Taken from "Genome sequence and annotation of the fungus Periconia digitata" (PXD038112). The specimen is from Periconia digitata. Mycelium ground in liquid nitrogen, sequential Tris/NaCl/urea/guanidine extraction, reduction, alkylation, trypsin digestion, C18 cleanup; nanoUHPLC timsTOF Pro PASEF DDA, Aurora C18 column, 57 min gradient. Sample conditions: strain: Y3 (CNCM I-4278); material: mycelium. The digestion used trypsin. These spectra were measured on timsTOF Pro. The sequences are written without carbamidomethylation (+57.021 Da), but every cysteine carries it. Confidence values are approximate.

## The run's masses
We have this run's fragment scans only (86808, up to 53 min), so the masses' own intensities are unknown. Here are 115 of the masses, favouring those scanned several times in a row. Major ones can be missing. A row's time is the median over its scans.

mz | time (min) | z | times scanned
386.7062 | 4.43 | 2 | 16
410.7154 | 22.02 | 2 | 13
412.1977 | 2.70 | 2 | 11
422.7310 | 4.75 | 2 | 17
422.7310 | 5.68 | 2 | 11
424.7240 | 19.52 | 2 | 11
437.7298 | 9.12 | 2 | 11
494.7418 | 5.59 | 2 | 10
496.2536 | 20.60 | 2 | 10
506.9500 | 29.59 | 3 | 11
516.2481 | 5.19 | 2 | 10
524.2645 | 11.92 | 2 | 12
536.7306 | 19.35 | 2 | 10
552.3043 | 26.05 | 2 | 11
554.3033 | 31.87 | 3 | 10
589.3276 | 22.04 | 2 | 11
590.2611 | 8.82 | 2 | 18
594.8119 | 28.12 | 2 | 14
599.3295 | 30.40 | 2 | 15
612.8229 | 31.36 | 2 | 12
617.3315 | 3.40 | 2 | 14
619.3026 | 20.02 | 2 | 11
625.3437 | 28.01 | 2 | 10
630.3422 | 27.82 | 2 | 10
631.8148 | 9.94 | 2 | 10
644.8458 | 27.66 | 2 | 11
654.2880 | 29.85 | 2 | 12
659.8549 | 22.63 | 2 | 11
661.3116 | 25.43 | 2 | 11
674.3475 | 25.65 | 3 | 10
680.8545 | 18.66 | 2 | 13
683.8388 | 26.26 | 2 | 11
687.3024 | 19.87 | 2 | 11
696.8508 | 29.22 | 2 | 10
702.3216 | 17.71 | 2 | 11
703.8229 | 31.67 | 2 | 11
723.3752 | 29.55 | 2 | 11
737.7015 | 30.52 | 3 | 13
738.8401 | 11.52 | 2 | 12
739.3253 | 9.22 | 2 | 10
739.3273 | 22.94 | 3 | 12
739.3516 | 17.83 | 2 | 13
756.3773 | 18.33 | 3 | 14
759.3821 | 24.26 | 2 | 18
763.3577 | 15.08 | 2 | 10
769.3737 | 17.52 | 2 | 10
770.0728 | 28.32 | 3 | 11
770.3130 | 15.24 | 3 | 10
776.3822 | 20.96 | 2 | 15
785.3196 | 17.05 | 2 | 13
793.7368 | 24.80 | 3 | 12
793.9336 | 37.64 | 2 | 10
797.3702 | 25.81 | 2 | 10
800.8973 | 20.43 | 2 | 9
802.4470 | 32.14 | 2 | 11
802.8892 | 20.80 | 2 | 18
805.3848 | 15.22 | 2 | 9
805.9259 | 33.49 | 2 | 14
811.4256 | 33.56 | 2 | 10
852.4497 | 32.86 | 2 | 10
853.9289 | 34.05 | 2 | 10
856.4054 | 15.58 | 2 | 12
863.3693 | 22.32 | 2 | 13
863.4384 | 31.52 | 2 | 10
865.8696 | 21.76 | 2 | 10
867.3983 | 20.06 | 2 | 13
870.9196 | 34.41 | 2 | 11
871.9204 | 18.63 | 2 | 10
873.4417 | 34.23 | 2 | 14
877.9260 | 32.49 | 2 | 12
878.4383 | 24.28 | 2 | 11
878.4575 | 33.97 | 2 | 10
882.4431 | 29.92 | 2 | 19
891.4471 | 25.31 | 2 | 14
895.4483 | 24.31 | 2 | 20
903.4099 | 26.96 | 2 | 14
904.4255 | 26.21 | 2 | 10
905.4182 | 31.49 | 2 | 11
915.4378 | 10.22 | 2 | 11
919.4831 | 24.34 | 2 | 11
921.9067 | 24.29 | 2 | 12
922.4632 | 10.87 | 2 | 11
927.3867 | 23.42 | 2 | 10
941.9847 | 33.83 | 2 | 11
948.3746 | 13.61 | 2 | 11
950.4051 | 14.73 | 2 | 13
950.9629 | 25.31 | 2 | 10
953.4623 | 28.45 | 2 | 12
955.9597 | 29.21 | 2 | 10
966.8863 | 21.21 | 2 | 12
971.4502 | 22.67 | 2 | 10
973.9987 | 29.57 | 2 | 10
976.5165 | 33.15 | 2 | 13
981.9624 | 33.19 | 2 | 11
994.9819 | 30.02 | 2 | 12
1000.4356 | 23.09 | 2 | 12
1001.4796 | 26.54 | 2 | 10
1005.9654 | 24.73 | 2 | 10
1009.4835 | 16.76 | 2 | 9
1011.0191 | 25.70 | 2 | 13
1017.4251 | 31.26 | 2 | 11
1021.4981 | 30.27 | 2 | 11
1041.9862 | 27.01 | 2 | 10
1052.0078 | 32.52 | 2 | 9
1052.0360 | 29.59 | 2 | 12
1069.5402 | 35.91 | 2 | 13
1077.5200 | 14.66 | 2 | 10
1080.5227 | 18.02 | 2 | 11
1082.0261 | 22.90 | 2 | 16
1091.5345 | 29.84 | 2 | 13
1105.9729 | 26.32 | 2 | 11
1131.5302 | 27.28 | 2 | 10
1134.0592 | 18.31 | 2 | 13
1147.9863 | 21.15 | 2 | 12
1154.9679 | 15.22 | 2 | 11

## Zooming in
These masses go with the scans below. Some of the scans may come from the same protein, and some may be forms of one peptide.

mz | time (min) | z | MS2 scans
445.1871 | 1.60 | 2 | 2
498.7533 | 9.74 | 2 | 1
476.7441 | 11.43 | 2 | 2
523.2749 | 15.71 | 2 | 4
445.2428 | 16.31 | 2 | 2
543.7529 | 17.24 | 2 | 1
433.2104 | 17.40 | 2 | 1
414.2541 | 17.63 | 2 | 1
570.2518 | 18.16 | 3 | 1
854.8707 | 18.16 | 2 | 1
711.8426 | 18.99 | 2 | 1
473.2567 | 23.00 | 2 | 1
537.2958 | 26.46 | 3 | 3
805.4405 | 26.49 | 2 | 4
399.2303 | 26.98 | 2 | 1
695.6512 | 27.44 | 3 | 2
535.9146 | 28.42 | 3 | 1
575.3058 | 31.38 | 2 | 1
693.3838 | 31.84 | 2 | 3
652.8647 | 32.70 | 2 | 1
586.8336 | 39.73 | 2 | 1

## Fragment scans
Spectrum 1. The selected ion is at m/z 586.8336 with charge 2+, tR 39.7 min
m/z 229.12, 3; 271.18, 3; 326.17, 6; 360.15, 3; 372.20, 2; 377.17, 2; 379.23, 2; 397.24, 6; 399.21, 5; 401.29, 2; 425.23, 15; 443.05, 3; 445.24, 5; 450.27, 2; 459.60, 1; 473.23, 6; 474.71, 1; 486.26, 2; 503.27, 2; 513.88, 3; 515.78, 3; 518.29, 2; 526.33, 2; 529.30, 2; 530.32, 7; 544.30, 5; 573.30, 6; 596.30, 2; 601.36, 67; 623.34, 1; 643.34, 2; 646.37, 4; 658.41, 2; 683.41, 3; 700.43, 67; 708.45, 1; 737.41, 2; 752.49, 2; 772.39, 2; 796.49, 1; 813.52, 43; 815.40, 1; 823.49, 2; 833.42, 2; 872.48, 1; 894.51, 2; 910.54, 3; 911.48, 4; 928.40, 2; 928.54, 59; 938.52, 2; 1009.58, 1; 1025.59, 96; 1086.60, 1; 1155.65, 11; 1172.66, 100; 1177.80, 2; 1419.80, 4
Assigned peaks:
1172.66 → p
1025.59 → y9
601.36 → y5
700.43 → y6
928.54 → y8
813.52 → y7
425.23 → internal PDLV
530.32 → y4
473.23 → b4
326.17 → internal PDL
360.15 → b3
271.18 → y2-NH3
229.12 → internal DL
910.54 → y8-H2O
683.41 → y6-NH3
401.29 → y3
772.39 → b7
643.34 → b6
796.49 → y7-NH3
Putative peptide: FPDLVAELLR
Posterior probability: 99%

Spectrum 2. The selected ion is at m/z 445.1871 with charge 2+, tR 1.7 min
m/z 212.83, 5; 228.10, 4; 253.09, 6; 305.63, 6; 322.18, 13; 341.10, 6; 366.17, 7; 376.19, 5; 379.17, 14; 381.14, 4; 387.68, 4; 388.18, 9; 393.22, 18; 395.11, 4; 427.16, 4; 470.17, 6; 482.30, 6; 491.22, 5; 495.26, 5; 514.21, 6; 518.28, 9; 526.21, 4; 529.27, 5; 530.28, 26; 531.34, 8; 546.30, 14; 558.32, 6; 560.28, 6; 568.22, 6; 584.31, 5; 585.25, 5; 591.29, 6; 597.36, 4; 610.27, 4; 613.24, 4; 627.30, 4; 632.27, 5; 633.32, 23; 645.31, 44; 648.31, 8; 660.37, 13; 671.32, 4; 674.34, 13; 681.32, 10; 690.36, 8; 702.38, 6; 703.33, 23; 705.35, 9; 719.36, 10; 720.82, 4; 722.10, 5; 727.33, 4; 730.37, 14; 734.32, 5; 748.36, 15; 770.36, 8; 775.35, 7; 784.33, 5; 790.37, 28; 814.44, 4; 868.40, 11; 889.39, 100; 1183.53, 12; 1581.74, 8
Assigned peaks:
645.31 → y5
530.28 → y4
393.22 → y3
379.17 → y6-NH3++
322.18 → y2
376.19 → y3-NH3
387.68 → y6++
627.30 → y5-H2O
Putative peptide: DEDHAFR
Posterior probability: 90%

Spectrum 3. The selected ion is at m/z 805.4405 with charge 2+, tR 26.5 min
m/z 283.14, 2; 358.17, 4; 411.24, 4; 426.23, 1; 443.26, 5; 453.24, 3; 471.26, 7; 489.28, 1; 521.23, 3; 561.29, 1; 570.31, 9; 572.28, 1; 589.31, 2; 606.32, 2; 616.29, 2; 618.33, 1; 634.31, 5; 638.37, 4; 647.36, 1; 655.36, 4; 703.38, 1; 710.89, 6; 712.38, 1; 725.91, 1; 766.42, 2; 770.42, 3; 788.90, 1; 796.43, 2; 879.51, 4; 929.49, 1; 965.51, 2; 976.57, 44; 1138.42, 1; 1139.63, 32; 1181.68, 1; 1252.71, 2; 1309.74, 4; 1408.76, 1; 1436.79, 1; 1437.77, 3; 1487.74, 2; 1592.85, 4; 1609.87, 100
Assigned peaks:
1609.87 → p
976.57 → y8
1139.63 → y9
570.31 → y9++
471.26 → b5
710.89 → y12-NH3++
634.31 → b6
443.26 → a5
655.36 → y11++
638.37 → y5
879.51 → y7
1309.74 → y11
358.17 → b4
411.24 → y3
1437.77 → y12
453.24 → b5-H2O
796.43 → p-H2O++
606.32 → a6
766.42 → y6
283.14 → b3-H2O
1252.71 → y10
703.38 → internal PLQNIH
Putative peptide: ATQGIYPLQNIHVR
Posterior probability: 99%

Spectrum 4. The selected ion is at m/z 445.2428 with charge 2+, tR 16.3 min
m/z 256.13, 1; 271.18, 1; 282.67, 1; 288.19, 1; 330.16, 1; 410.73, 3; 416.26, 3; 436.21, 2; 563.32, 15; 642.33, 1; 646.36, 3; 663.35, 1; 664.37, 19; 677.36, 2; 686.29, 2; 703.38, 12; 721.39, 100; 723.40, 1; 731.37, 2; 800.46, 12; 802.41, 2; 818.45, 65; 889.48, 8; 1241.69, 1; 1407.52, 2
Assigned peaks:
721.39 → y6
818.45 → y7
664.37 → y5
563.32 → y4
703.38 → y6-H2O
889.48 → p
416.26 → y3
646.36 → y5-H2O
Putative peptide: APGTFQIR
Posterior probability: 99%

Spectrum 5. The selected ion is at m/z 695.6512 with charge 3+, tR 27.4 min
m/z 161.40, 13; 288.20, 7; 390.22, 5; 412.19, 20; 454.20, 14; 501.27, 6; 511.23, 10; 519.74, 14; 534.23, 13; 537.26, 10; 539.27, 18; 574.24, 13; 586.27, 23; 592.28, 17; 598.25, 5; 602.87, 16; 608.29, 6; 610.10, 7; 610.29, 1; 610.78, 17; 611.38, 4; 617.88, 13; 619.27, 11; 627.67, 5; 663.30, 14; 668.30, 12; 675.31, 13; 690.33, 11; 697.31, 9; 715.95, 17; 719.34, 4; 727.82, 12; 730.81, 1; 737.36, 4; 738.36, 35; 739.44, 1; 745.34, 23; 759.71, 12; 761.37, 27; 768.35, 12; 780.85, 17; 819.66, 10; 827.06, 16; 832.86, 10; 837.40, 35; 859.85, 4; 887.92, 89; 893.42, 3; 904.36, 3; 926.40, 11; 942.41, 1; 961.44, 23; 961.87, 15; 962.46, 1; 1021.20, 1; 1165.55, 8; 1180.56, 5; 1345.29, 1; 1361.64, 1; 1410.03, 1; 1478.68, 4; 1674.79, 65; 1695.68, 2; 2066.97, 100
Assigned peaks:
887.92 → y17++
837.40 → y16++
961.44 → y18++
745.34 → y14++
412.19 → b3
592.28 → y17+++
574.24 → b10-NH3++
719.34 → y7-H2O
737.36 → y7
730.81 → b13-NH3++
Putative peptide: YFTPSSTHNEALEAFSAGR
Posterior probability: 80%

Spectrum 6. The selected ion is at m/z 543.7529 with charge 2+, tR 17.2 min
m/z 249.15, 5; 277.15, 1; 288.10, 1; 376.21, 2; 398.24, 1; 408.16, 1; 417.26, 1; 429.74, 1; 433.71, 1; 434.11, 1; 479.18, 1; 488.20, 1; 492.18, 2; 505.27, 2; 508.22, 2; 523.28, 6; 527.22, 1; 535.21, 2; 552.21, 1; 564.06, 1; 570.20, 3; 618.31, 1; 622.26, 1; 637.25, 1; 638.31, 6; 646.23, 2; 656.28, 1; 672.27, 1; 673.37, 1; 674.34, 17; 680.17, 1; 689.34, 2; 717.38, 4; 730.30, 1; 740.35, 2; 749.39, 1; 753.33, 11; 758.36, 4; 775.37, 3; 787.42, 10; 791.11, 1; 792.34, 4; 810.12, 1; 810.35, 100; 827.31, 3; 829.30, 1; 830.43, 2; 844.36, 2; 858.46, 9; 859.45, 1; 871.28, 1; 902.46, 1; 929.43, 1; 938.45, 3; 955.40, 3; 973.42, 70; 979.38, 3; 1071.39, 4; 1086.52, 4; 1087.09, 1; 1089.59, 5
Assigned peaks:
810.35 → y7
973.42 → y8
753.33 → y6
523.28 → y4
638.31 → y5
249.15 → a2
792.34 → y7-H2O
955.40 → y8-H2O
376.21 → y3
505.27 → y4-H2O
277.15 → b2
479.18 → internal DDFT
Putative peptide: IYGDDFTQK
Posterior probability: 99%

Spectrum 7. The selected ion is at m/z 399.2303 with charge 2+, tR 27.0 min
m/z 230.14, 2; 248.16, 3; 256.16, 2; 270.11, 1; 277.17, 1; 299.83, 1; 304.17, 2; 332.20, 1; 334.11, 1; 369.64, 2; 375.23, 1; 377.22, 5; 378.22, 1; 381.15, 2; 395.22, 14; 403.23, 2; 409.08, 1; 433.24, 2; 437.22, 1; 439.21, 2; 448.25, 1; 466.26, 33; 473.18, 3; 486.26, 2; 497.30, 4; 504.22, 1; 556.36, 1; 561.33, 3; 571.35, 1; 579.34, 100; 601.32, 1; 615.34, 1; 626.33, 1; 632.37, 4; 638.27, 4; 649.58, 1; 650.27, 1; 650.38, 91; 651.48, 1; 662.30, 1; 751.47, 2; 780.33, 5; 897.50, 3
Assigned peaks:
579.34 → y5
650.38 → y6
466.26 → y4
395.22 → y3
632.37 → y6-H2O
248.16 → y2
561.33 → y5-H2O
403.23 → b4
230.14 → y2-H2O
375.23 → a4
448.25 → y4-H2O
Putative peptide: FAIAFTK
Posterior probability: 99%

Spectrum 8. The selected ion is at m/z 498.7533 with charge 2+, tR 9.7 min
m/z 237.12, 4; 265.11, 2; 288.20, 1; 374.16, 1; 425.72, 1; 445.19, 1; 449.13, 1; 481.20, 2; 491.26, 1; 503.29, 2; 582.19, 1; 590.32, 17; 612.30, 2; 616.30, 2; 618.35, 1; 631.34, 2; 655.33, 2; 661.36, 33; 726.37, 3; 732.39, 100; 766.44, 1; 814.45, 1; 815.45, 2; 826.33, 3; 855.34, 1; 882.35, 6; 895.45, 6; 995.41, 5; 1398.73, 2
Assigned peaks:
732.39 → y7
661.36 → y6
590.32 → y5
895.45 → y8
237.12 → a2
503.29 → y4
265.11 → b2
374.16 → internal ASSQ
288.20 → y2
Putative peptide: TYAASSQIR
Posterior probability: 99%

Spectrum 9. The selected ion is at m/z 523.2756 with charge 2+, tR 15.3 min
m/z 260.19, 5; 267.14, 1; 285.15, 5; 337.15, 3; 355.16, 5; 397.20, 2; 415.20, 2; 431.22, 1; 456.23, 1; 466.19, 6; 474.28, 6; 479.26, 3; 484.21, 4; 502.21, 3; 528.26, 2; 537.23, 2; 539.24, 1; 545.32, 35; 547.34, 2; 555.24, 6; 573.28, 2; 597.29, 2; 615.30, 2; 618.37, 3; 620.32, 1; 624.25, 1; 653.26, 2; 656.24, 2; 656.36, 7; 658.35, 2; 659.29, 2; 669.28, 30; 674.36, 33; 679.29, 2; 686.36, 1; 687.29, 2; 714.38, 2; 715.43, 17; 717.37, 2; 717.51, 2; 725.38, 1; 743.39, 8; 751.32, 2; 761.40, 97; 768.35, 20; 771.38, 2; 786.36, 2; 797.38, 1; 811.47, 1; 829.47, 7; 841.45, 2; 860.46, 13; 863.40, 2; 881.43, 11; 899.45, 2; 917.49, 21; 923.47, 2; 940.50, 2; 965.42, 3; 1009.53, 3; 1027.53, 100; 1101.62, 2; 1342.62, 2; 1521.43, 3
Assigned peaks:
761.40 → y7
545.32 → y5
674.36 → y6
669.28 → b7-H2O
917.49 → y9
768.35 → b8-H2O
860.46 → y8
881.43 → b9-H2O
743.39 → y7-H2O
656.36 → y6-H2O
474.28 → y4
555.24 → b6-NH3
355.16 → b4-NH3
260.19 → y2
285.15 → b3
687.29 → b7
786.36 → b8
659.29 → a7
267.14 → b3-H2O
Putative peptide: QGVSEADVIK
Posterior probability: 99%
Probably co-isolated: NTNPGTSLLK (2+), giving b5 484.21, y6 618.37, y7 715.43, y8 829.47

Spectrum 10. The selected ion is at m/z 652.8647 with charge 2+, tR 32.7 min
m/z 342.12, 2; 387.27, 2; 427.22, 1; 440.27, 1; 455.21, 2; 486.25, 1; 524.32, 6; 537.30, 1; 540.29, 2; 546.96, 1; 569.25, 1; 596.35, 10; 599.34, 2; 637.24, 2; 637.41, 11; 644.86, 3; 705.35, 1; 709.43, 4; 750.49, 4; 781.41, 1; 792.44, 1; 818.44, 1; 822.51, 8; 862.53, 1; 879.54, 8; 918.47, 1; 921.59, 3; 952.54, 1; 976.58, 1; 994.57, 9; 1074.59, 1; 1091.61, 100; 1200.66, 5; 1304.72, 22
Assigned peaks:
1091.61 → y9
1304.72 → p
637.41 → y5
994.57 → y8
879.54 → y7
524.32 → y4
750.49 → y6
342.12 → internal PDE
387.27 → y3
455.21 → internal PDEI
1074.59 → y9-NH3
440.27 → y7++
537.30 → y9-H2O++
781.41 → b7
918.47 → b8
705.35 → internal PDEILH
Putative peptide: NVPDEILHLVR
Posterior probability: 99%

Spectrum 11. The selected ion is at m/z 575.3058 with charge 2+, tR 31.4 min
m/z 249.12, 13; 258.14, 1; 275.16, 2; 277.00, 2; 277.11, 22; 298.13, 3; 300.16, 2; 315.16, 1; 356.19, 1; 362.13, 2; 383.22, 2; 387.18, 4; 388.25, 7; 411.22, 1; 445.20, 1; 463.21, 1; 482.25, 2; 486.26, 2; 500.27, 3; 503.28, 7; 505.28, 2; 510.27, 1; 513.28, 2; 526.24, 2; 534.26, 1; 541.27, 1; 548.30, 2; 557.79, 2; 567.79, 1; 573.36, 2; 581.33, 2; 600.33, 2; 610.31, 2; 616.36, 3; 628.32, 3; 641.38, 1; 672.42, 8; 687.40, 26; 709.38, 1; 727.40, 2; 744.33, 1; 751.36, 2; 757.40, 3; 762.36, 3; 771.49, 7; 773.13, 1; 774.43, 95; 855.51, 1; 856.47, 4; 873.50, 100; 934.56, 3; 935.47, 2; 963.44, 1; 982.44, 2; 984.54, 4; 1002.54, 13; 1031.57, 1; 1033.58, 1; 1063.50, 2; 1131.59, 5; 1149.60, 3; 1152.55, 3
Assigned peaks:
873.50 → y8
774.43 → y7
687.40 → y6
277.11 → b2
1002.54 → y9
249.12 → a2
503.28 → y4
388.25 → y3
387.18 → internal SLAD
856.47 → y8-NH3
762.36 → b7
1149.60 → p
757.40 → y7-NH3
486.26 → y4-NH3
463.21 → b4
445.20 → b4-H2O
258.14 → y2-NH3
Putative peptide: FEVSLADLQK
Posterior probability: 98%

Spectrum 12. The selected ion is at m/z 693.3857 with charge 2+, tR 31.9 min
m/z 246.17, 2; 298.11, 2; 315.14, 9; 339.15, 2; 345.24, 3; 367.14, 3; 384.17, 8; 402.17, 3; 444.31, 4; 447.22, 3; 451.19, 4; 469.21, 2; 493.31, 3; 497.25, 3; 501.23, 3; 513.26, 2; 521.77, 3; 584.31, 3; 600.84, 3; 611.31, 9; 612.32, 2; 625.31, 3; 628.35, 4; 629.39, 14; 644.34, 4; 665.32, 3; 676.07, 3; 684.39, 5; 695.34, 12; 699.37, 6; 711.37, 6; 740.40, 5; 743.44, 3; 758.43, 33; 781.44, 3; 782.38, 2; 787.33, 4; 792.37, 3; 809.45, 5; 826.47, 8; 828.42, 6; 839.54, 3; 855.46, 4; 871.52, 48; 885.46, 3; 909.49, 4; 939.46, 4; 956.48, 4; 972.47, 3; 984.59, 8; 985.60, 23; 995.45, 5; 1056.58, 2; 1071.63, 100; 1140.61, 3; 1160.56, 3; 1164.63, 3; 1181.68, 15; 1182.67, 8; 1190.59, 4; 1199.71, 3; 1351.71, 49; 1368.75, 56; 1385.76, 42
Assigned peaks:
1071.63 → y10
871.52 → y8
1385.76 → p
758.43 → y7
1181.68 → y11-H2O
629.39 → y6
611.31 → b5-NH3
1182.67 → y11-NH3
384.17 → b3-H2O
984.59 → y9
828.42 → b7
684.39 → p-H2O++
628.35 → b5
444.31 → y4
402.17 → b3
345.24 → y3
1199.71 → y11
497.25 → b4-H2O
1140.61 → b10
298.11 → b2-NH3
Putative peptide: WQSLIEANVVVK
Posterior probability: 99%

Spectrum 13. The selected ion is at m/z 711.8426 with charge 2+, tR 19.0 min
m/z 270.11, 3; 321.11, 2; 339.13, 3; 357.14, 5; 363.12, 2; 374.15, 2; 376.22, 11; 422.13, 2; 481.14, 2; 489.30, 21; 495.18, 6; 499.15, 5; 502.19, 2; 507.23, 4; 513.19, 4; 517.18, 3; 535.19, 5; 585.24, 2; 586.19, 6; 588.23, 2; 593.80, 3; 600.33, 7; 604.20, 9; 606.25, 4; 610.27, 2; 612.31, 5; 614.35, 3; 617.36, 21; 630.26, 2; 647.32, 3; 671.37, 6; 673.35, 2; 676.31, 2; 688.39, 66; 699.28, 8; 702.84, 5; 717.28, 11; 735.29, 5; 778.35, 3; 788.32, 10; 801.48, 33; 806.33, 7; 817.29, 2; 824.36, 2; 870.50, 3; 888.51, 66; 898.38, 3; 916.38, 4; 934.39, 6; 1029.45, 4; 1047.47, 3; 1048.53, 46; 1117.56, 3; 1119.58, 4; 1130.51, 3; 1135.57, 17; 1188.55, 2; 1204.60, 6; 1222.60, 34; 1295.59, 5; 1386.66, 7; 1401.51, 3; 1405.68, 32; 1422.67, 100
Assigned peaks:
1422.67 → p
688.39 → y6
888.51 → y8
1048.53 → y9
1222.60 → y11
801.48 → y7
489.30 → y4
617.36 → y5
1135.57 → y10
717.28 → b7-H2O
376.22 → y3
788.32 → b8-H2O
604.20 → b6-H2O
806.33 → b8
600.33 → y5-NH3
1204.60 → y11-H2O
671.37 → y6-NH3
934.39 → b9
735.29 → b7
702.84 → p-H2O++
357.14 → b4-H2O
1029.45 → b10-H2O
916.38 → b9-H2O
1117.56 → y10-H2O
870.50 → y8-H2O
1047.47 → b10
1130.51 → b11-H2O
647.32 → y12++
422.13 → internal SSCS
Putative peptide: EASSCSLAQLTQK
Posterior probability: 99%

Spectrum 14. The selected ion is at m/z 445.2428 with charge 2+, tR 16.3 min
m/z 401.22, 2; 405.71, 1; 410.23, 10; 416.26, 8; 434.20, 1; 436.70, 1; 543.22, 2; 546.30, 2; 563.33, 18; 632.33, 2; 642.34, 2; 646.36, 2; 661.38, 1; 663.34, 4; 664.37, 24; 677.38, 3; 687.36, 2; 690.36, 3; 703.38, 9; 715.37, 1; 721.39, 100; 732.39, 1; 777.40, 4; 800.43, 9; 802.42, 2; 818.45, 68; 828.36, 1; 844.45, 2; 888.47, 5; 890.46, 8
The same precursor as scan 4 and at about the same time. The peaks in common include scan 4's y3, y4, y5, y6 and y7.
Assigned peaks:
721.39 → y6
818.45 → y7
664.37 → y5
563.33 → y4
800.43 → y7-H2O
703.38 → y6-H2O
416.26 → y3
546.30 → y4-NH3
646.36 → y5-H2O
715.37 → b7
434.20 → internal GTFQ
Putative peptide: APGTFQIR
Posterior probability: 99%

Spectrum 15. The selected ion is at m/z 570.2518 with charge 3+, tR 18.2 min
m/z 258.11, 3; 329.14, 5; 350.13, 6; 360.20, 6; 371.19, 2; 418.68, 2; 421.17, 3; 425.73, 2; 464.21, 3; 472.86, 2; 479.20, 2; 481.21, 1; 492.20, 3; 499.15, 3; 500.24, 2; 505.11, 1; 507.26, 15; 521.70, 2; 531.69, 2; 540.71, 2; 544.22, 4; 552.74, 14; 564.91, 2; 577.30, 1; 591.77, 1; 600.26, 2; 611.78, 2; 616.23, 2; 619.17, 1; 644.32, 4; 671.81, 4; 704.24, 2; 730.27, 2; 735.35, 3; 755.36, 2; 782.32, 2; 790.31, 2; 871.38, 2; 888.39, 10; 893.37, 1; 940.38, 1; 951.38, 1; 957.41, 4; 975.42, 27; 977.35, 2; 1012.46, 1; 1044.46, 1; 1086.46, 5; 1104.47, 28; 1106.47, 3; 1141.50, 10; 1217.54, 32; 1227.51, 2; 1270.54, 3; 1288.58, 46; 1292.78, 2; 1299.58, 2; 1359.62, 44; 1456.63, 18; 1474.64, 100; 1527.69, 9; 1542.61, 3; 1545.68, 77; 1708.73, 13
Assigned peaks:
1474.64 → y13
1545.68 → y14
1288.58 → y11
1359.62 → y12
1217.54 → y10
1104.47 → y9
975.42 → y8
1456.63 → y13-H2O
507.26 → y4
552.74 → y9++
1708.73 → p
888.39 → y7
360.20 → y3
350.13 → b3
1086.46 → y9-H2O
329.14 → internal ADAA
644.32 → y5
544.22 → y9-NH3++
957.41 → y8-H2O
492.20 → b5
421.17 → b4
464.21 → a5
371.19 → internal DAAL
Putative peptide: YADAALESDEHFNAR
Posterior probability: 99%

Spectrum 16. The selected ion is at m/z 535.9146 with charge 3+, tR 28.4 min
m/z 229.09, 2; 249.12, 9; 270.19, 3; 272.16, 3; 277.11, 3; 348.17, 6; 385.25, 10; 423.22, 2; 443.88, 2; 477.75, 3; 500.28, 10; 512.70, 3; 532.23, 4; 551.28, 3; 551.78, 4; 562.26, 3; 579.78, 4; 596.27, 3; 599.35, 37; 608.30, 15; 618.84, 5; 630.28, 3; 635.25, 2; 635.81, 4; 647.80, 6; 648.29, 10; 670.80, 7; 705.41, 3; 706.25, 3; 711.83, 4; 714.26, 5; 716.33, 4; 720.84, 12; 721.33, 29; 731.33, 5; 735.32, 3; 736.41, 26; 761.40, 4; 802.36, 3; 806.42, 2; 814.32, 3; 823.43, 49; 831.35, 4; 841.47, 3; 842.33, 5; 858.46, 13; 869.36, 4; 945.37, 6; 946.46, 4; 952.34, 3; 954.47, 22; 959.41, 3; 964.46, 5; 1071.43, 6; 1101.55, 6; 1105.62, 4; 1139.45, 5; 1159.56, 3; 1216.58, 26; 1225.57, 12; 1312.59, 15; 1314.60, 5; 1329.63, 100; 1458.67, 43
Assigned peaks:
1329.63 → y12
823.43 → y7
1458.67 → y13
599.35 → y5
721.33 → y13-NH3++
736.41 → y6
954.47 → y8
608.30 → y11++
1312.59 → y12-NH3
720.84 → y13-H2O++
500.28 → y4
385.25 → y3
249.12 → a2
1101.55 → y9
716.33 → b13++
579.78 → y10++
277.11 → b2
551.28 → y9++
477.75 → y8++
443.88 → y12+++
806.42 → y7-NH3
635.25 → b6-NH3
Putative peptide: FENGGFMSHVDLPR
Posterior probability: 99%

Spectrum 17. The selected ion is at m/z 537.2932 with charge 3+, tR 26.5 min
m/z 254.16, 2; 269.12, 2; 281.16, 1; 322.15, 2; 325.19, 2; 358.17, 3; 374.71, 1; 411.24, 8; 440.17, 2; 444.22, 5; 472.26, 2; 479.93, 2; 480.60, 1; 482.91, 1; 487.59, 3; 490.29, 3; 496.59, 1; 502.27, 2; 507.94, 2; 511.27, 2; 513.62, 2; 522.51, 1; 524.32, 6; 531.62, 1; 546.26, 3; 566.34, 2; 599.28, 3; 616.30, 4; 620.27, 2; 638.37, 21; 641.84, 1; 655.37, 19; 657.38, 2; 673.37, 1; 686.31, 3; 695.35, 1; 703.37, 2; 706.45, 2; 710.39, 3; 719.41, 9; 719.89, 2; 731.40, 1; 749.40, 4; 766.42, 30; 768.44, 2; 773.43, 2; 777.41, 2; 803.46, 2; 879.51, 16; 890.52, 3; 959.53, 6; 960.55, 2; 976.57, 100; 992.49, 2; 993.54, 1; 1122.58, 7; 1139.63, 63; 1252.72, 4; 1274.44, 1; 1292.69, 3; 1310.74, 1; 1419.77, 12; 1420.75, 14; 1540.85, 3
The same neutral mass as scan 3, in a different charge state and at about the same time. Recurring here: scan 3's y3, y5, y6, y7, y8, y9, y10 and y11++.
Assigned peaks:
976.57 → y8
1139.63 → y9
766.42 → y6
638.37 → y5
655.37 → y11++
879.51 → y7
1420.75 → y12-NH3
719.41 → y12++
411.24 → y3
1122.58 → y9-NH3
959.53 → y8-NH3
524.32 → y4
1252.72 → y10
749.40 → y6-NH3
616.30 → b6-H2O
1292.69 → y11-NH3
358.17 → b4
513.62 → y13+++
479.93 → y12+++
531.62 → p-NH3+++
Putative peptide: ATQGIYPLQNIHVR
Posterior probability: 99%

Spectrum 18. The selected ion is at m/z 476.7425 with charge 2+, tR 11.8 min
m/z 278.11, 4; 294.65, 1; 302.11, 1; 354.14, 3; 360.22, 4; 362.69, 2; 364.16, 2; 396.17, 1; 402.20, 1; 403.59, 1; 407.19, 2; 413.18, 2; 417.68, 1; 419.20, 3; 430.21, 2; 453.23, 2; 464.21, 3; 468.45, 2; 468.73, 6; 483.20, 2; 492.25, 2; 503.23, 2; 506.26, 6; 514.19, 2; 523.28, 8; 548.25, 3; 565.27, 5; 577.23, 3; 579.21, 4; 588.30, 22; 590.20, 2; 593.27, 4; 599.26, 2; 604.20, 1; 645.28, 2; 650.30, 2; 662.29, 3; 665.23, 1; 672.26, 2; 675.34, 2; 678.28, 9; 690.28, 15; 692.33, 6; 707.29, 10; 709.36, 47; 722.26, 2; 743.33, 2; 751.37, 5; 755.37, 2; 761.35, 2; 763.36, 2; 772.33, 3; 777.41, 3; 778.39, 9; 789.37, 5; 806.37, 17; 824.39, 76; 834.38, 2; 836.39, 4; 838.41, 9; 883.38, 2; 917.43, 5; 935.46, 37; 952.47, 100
Assigned peaks:
952.47 → p
824.39 → y6
709.36 → y5
806.37 → b6
690.28 → b5-NH3
778.39 → a6
523.28 → y4
692.33 → y5-NH3
506.26 → y4-NH3
565.27 → a4
579.21 → internal DWYN
360.22 → y3
593.27 → b4
413.18 → b3-NH3
430.21 → b3
402.20 → a3
Putative peptide: KDWYNVK
Posterior probability: 85%

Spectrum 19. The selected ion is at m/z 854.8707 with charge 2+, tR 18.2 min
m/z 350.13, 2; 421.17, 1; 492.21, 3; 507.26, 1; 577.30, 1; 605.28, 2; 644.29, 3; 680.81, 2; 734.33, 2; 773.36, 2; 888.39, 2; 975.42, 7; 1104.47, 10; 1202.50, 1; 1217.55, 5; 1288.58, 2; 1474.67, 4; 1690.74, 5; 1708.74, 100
The same neutral mass as scan 15, at another charge and at about the same time. The peaks in common include scan 15's b5, y4, y7, y8, y9, y10, y11 and y13.
Assigned peaks:
1708.74 → p
1104.47 → y9
975.42 → y8
1217.55 → y10
1474.67 → y13
492.21 → b5
773.36 → y6
605.28 → b6
350.13 → b3
1288.58 → y11
734.33 → b7
888.39 → y7
507.26 → y4
1202.50 → b11
421.17 → b4
Putative peptide: YADAALESDEHFNAR
Posterior probability: 99%

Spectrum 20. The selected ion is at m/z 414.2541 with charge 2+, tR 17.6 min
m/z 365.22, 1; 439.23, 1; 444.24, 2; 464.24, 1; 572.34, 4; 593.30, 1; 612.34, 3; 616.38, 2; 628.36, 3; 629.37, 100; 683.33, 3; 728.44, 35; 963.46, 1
Assigned peaks:
629.37 → y6
728.44 → y7
572.34 → y5
612.34 → y6-NH3
Putative peptide: VVGGNLLR
Posterior probability: 90%

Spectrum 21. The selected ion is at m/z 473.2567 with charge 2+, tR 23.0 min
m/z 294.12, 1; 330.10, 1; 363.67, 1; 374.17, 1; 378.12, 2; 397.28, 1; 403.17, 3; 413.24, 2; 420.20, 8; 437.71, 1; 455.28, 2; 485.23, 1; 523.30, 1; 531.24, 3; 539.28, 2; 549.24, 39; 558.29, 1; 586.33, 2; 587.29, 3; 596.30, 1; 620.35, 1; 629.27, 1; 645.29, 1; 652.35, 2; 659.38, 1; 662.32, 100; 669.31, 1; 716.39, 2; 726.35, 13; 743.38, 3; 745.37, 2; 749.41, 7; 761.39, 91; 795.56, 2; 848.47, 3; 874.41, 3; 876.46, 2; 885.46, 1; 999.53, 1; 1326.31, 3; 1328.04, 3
Assigned peaks:
662.32 → y5
761.39 → y6
549.24 → y4
420.20 → y3
743.38 → y6-H2O
403.17 → y3-NH3
531.24 → y4-H2O
645.29 → y5-NH3
397.28 → b4
Putative peptide: ALVLEMNR
Posterior probability: 99%

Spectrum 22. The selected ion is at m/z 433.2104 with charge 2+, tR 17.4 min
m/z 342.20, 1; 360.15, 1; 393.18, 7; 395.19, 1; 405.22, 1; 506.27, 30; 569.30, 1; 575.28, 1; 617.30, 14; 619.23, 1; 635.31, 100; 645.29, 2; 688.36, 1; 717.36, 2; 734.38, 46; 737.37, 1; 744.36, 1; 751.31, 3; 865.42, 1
Assigned peaks:
635.31 → y5
734.38 → y6
506.27 → y4
617.30 → y5-H2O
393.18 → y3
717.36 → y6-NH3
865.42 → p
342.20 → internal VEI
360.15 → b3
Putative peptide: MVEIMSR
Posterior probability: 99%

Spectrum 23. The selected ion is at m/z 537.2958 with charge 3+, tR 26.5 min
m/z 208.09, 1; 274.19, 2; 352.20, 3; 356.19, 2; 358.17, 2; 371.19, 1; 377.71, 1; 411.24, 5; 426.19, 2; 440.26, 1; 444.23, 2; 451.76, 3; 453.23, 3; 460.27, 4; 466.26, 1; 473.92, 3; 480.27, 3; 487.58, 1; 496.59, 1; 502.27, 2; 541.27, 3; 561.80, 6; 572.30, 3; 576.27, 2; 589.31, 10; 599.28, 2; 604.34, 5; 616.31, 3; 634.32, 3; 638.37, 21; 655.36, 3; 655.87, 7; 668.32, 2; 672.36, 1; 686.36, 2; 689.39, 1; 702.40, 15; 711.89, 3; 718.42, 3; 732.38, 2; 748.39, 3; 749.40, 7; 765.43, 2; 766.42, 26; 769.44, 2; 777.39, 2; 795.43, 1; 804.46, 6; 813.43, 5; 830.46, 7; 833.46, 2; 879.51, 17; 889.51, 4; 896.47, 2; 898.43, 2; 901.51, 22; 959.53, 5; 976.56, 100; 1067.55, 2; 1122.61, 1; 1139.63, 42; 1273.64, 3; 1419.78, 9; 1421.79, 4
The same neutral mass as scan 3, at another charge and at about the same time. The peaks in common include scan 3's b6, y3, y5, y6, y7, y8, y9 and y11++.
Assigned peaks:
976.56 → y8
1139.63 → y9
766.42 → y6
638.37 → y5
879.51 → y7
749.40 → y6-NH3
561.80 → y9-NH3++
959.53 → y8-NH3
411.24 → y3
655.36 → y11++
634.32 → b6
616.31 → b6-H2O
453.23 → b5-H2O
480.27 → y8-NH3++
274.19 → y2
358.17 → b4
1122.61 → y9-NH3
440.26 → y7++
Putative peptide: ATQGIYPLQNIHVR
Posterior probability: 99%

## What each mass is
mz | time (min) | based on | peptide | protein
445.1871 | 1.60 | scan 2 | DEDHAFR | RPS1
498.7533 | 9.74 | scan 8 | TYAASSQIR | RPS1
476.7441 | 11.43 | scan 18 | KDWYNVK | RPS1
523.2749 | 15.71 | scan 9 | QGVSEADVIK | Dipeptidase (A0A9W4XV87)
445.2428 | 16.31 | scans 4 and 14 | APGTFQIR | RPS1
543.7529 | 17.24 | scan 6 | IYGDDFTQK | Dipeptidase (A0A9W4XV87)
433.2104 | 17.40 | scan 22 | MVEIMSR | RPS1
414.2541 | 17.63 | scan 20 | VVGGNLLR | Dipeptidase (A0A9W4XV87)
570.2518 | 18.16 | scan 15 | YADAALESDEHFNAR | Dipeptidase (A0A9W4XV87)
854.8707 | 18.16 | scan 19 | YADAALESDEHFNAR | Dipeptidase (A0A9W4XV87)
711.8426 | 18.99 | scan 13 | EASSCSLAQLTQK | RPS1
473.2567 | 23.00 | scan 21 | ALVLEMNR | Dipeptidase (A0A9W4XV87)
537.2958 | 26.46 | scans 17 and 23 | ATQGIYPLQNIHVR | RPS1
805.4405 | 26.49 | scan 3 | ATQGIYPLQNIHVR | RPS1
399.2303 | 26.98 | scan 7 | FAIAFTK | RPS1
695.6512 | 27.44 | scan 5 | YFTPSSTHNEALEAFSAGR (uncertain) | Dipeptidase (A0A9W4XV87), if the peptide is right
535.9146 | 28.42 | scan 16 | FENGGFMSHVDLPR | Dipeptidase (A0A9W4XV87)
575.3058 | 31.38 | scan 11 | FEVSLADLQK | RPS1
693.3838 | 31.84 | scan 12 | WQSLIEANVVVK | RPS1
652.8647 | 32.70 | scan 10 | NVPDEILHLVR | Dipeptidase (A0A9W4XV87)
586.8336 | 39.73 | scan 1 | FPDLVAELLR | Dipeptidase (A0A9W4XV87)

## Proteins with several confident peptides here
- Scans 1, 6, 9, 10, 15, 16, 19, 20 and 21: 8 peptides of Dipeptidase (PDIGIT_LOCUS15191, A0A9W4XV87). These scans cover residues 100-122, 236-250, 265-272, 335-345 and 425-452 of its 483 residues. Scan 5 may belong here too.
- Scans 2, 3, 4, 7, 8, 11, 12, 13, 14, 17, 18, 22 and 23: 10 peptides of Small ribosomal subunit protein eS1 (RPS1, A0A9W4UCS7). These scans cover residues 26-40, 65-81, 116-127, 137-143, 153-161, 167-186 and 199-212 of its 255 residues.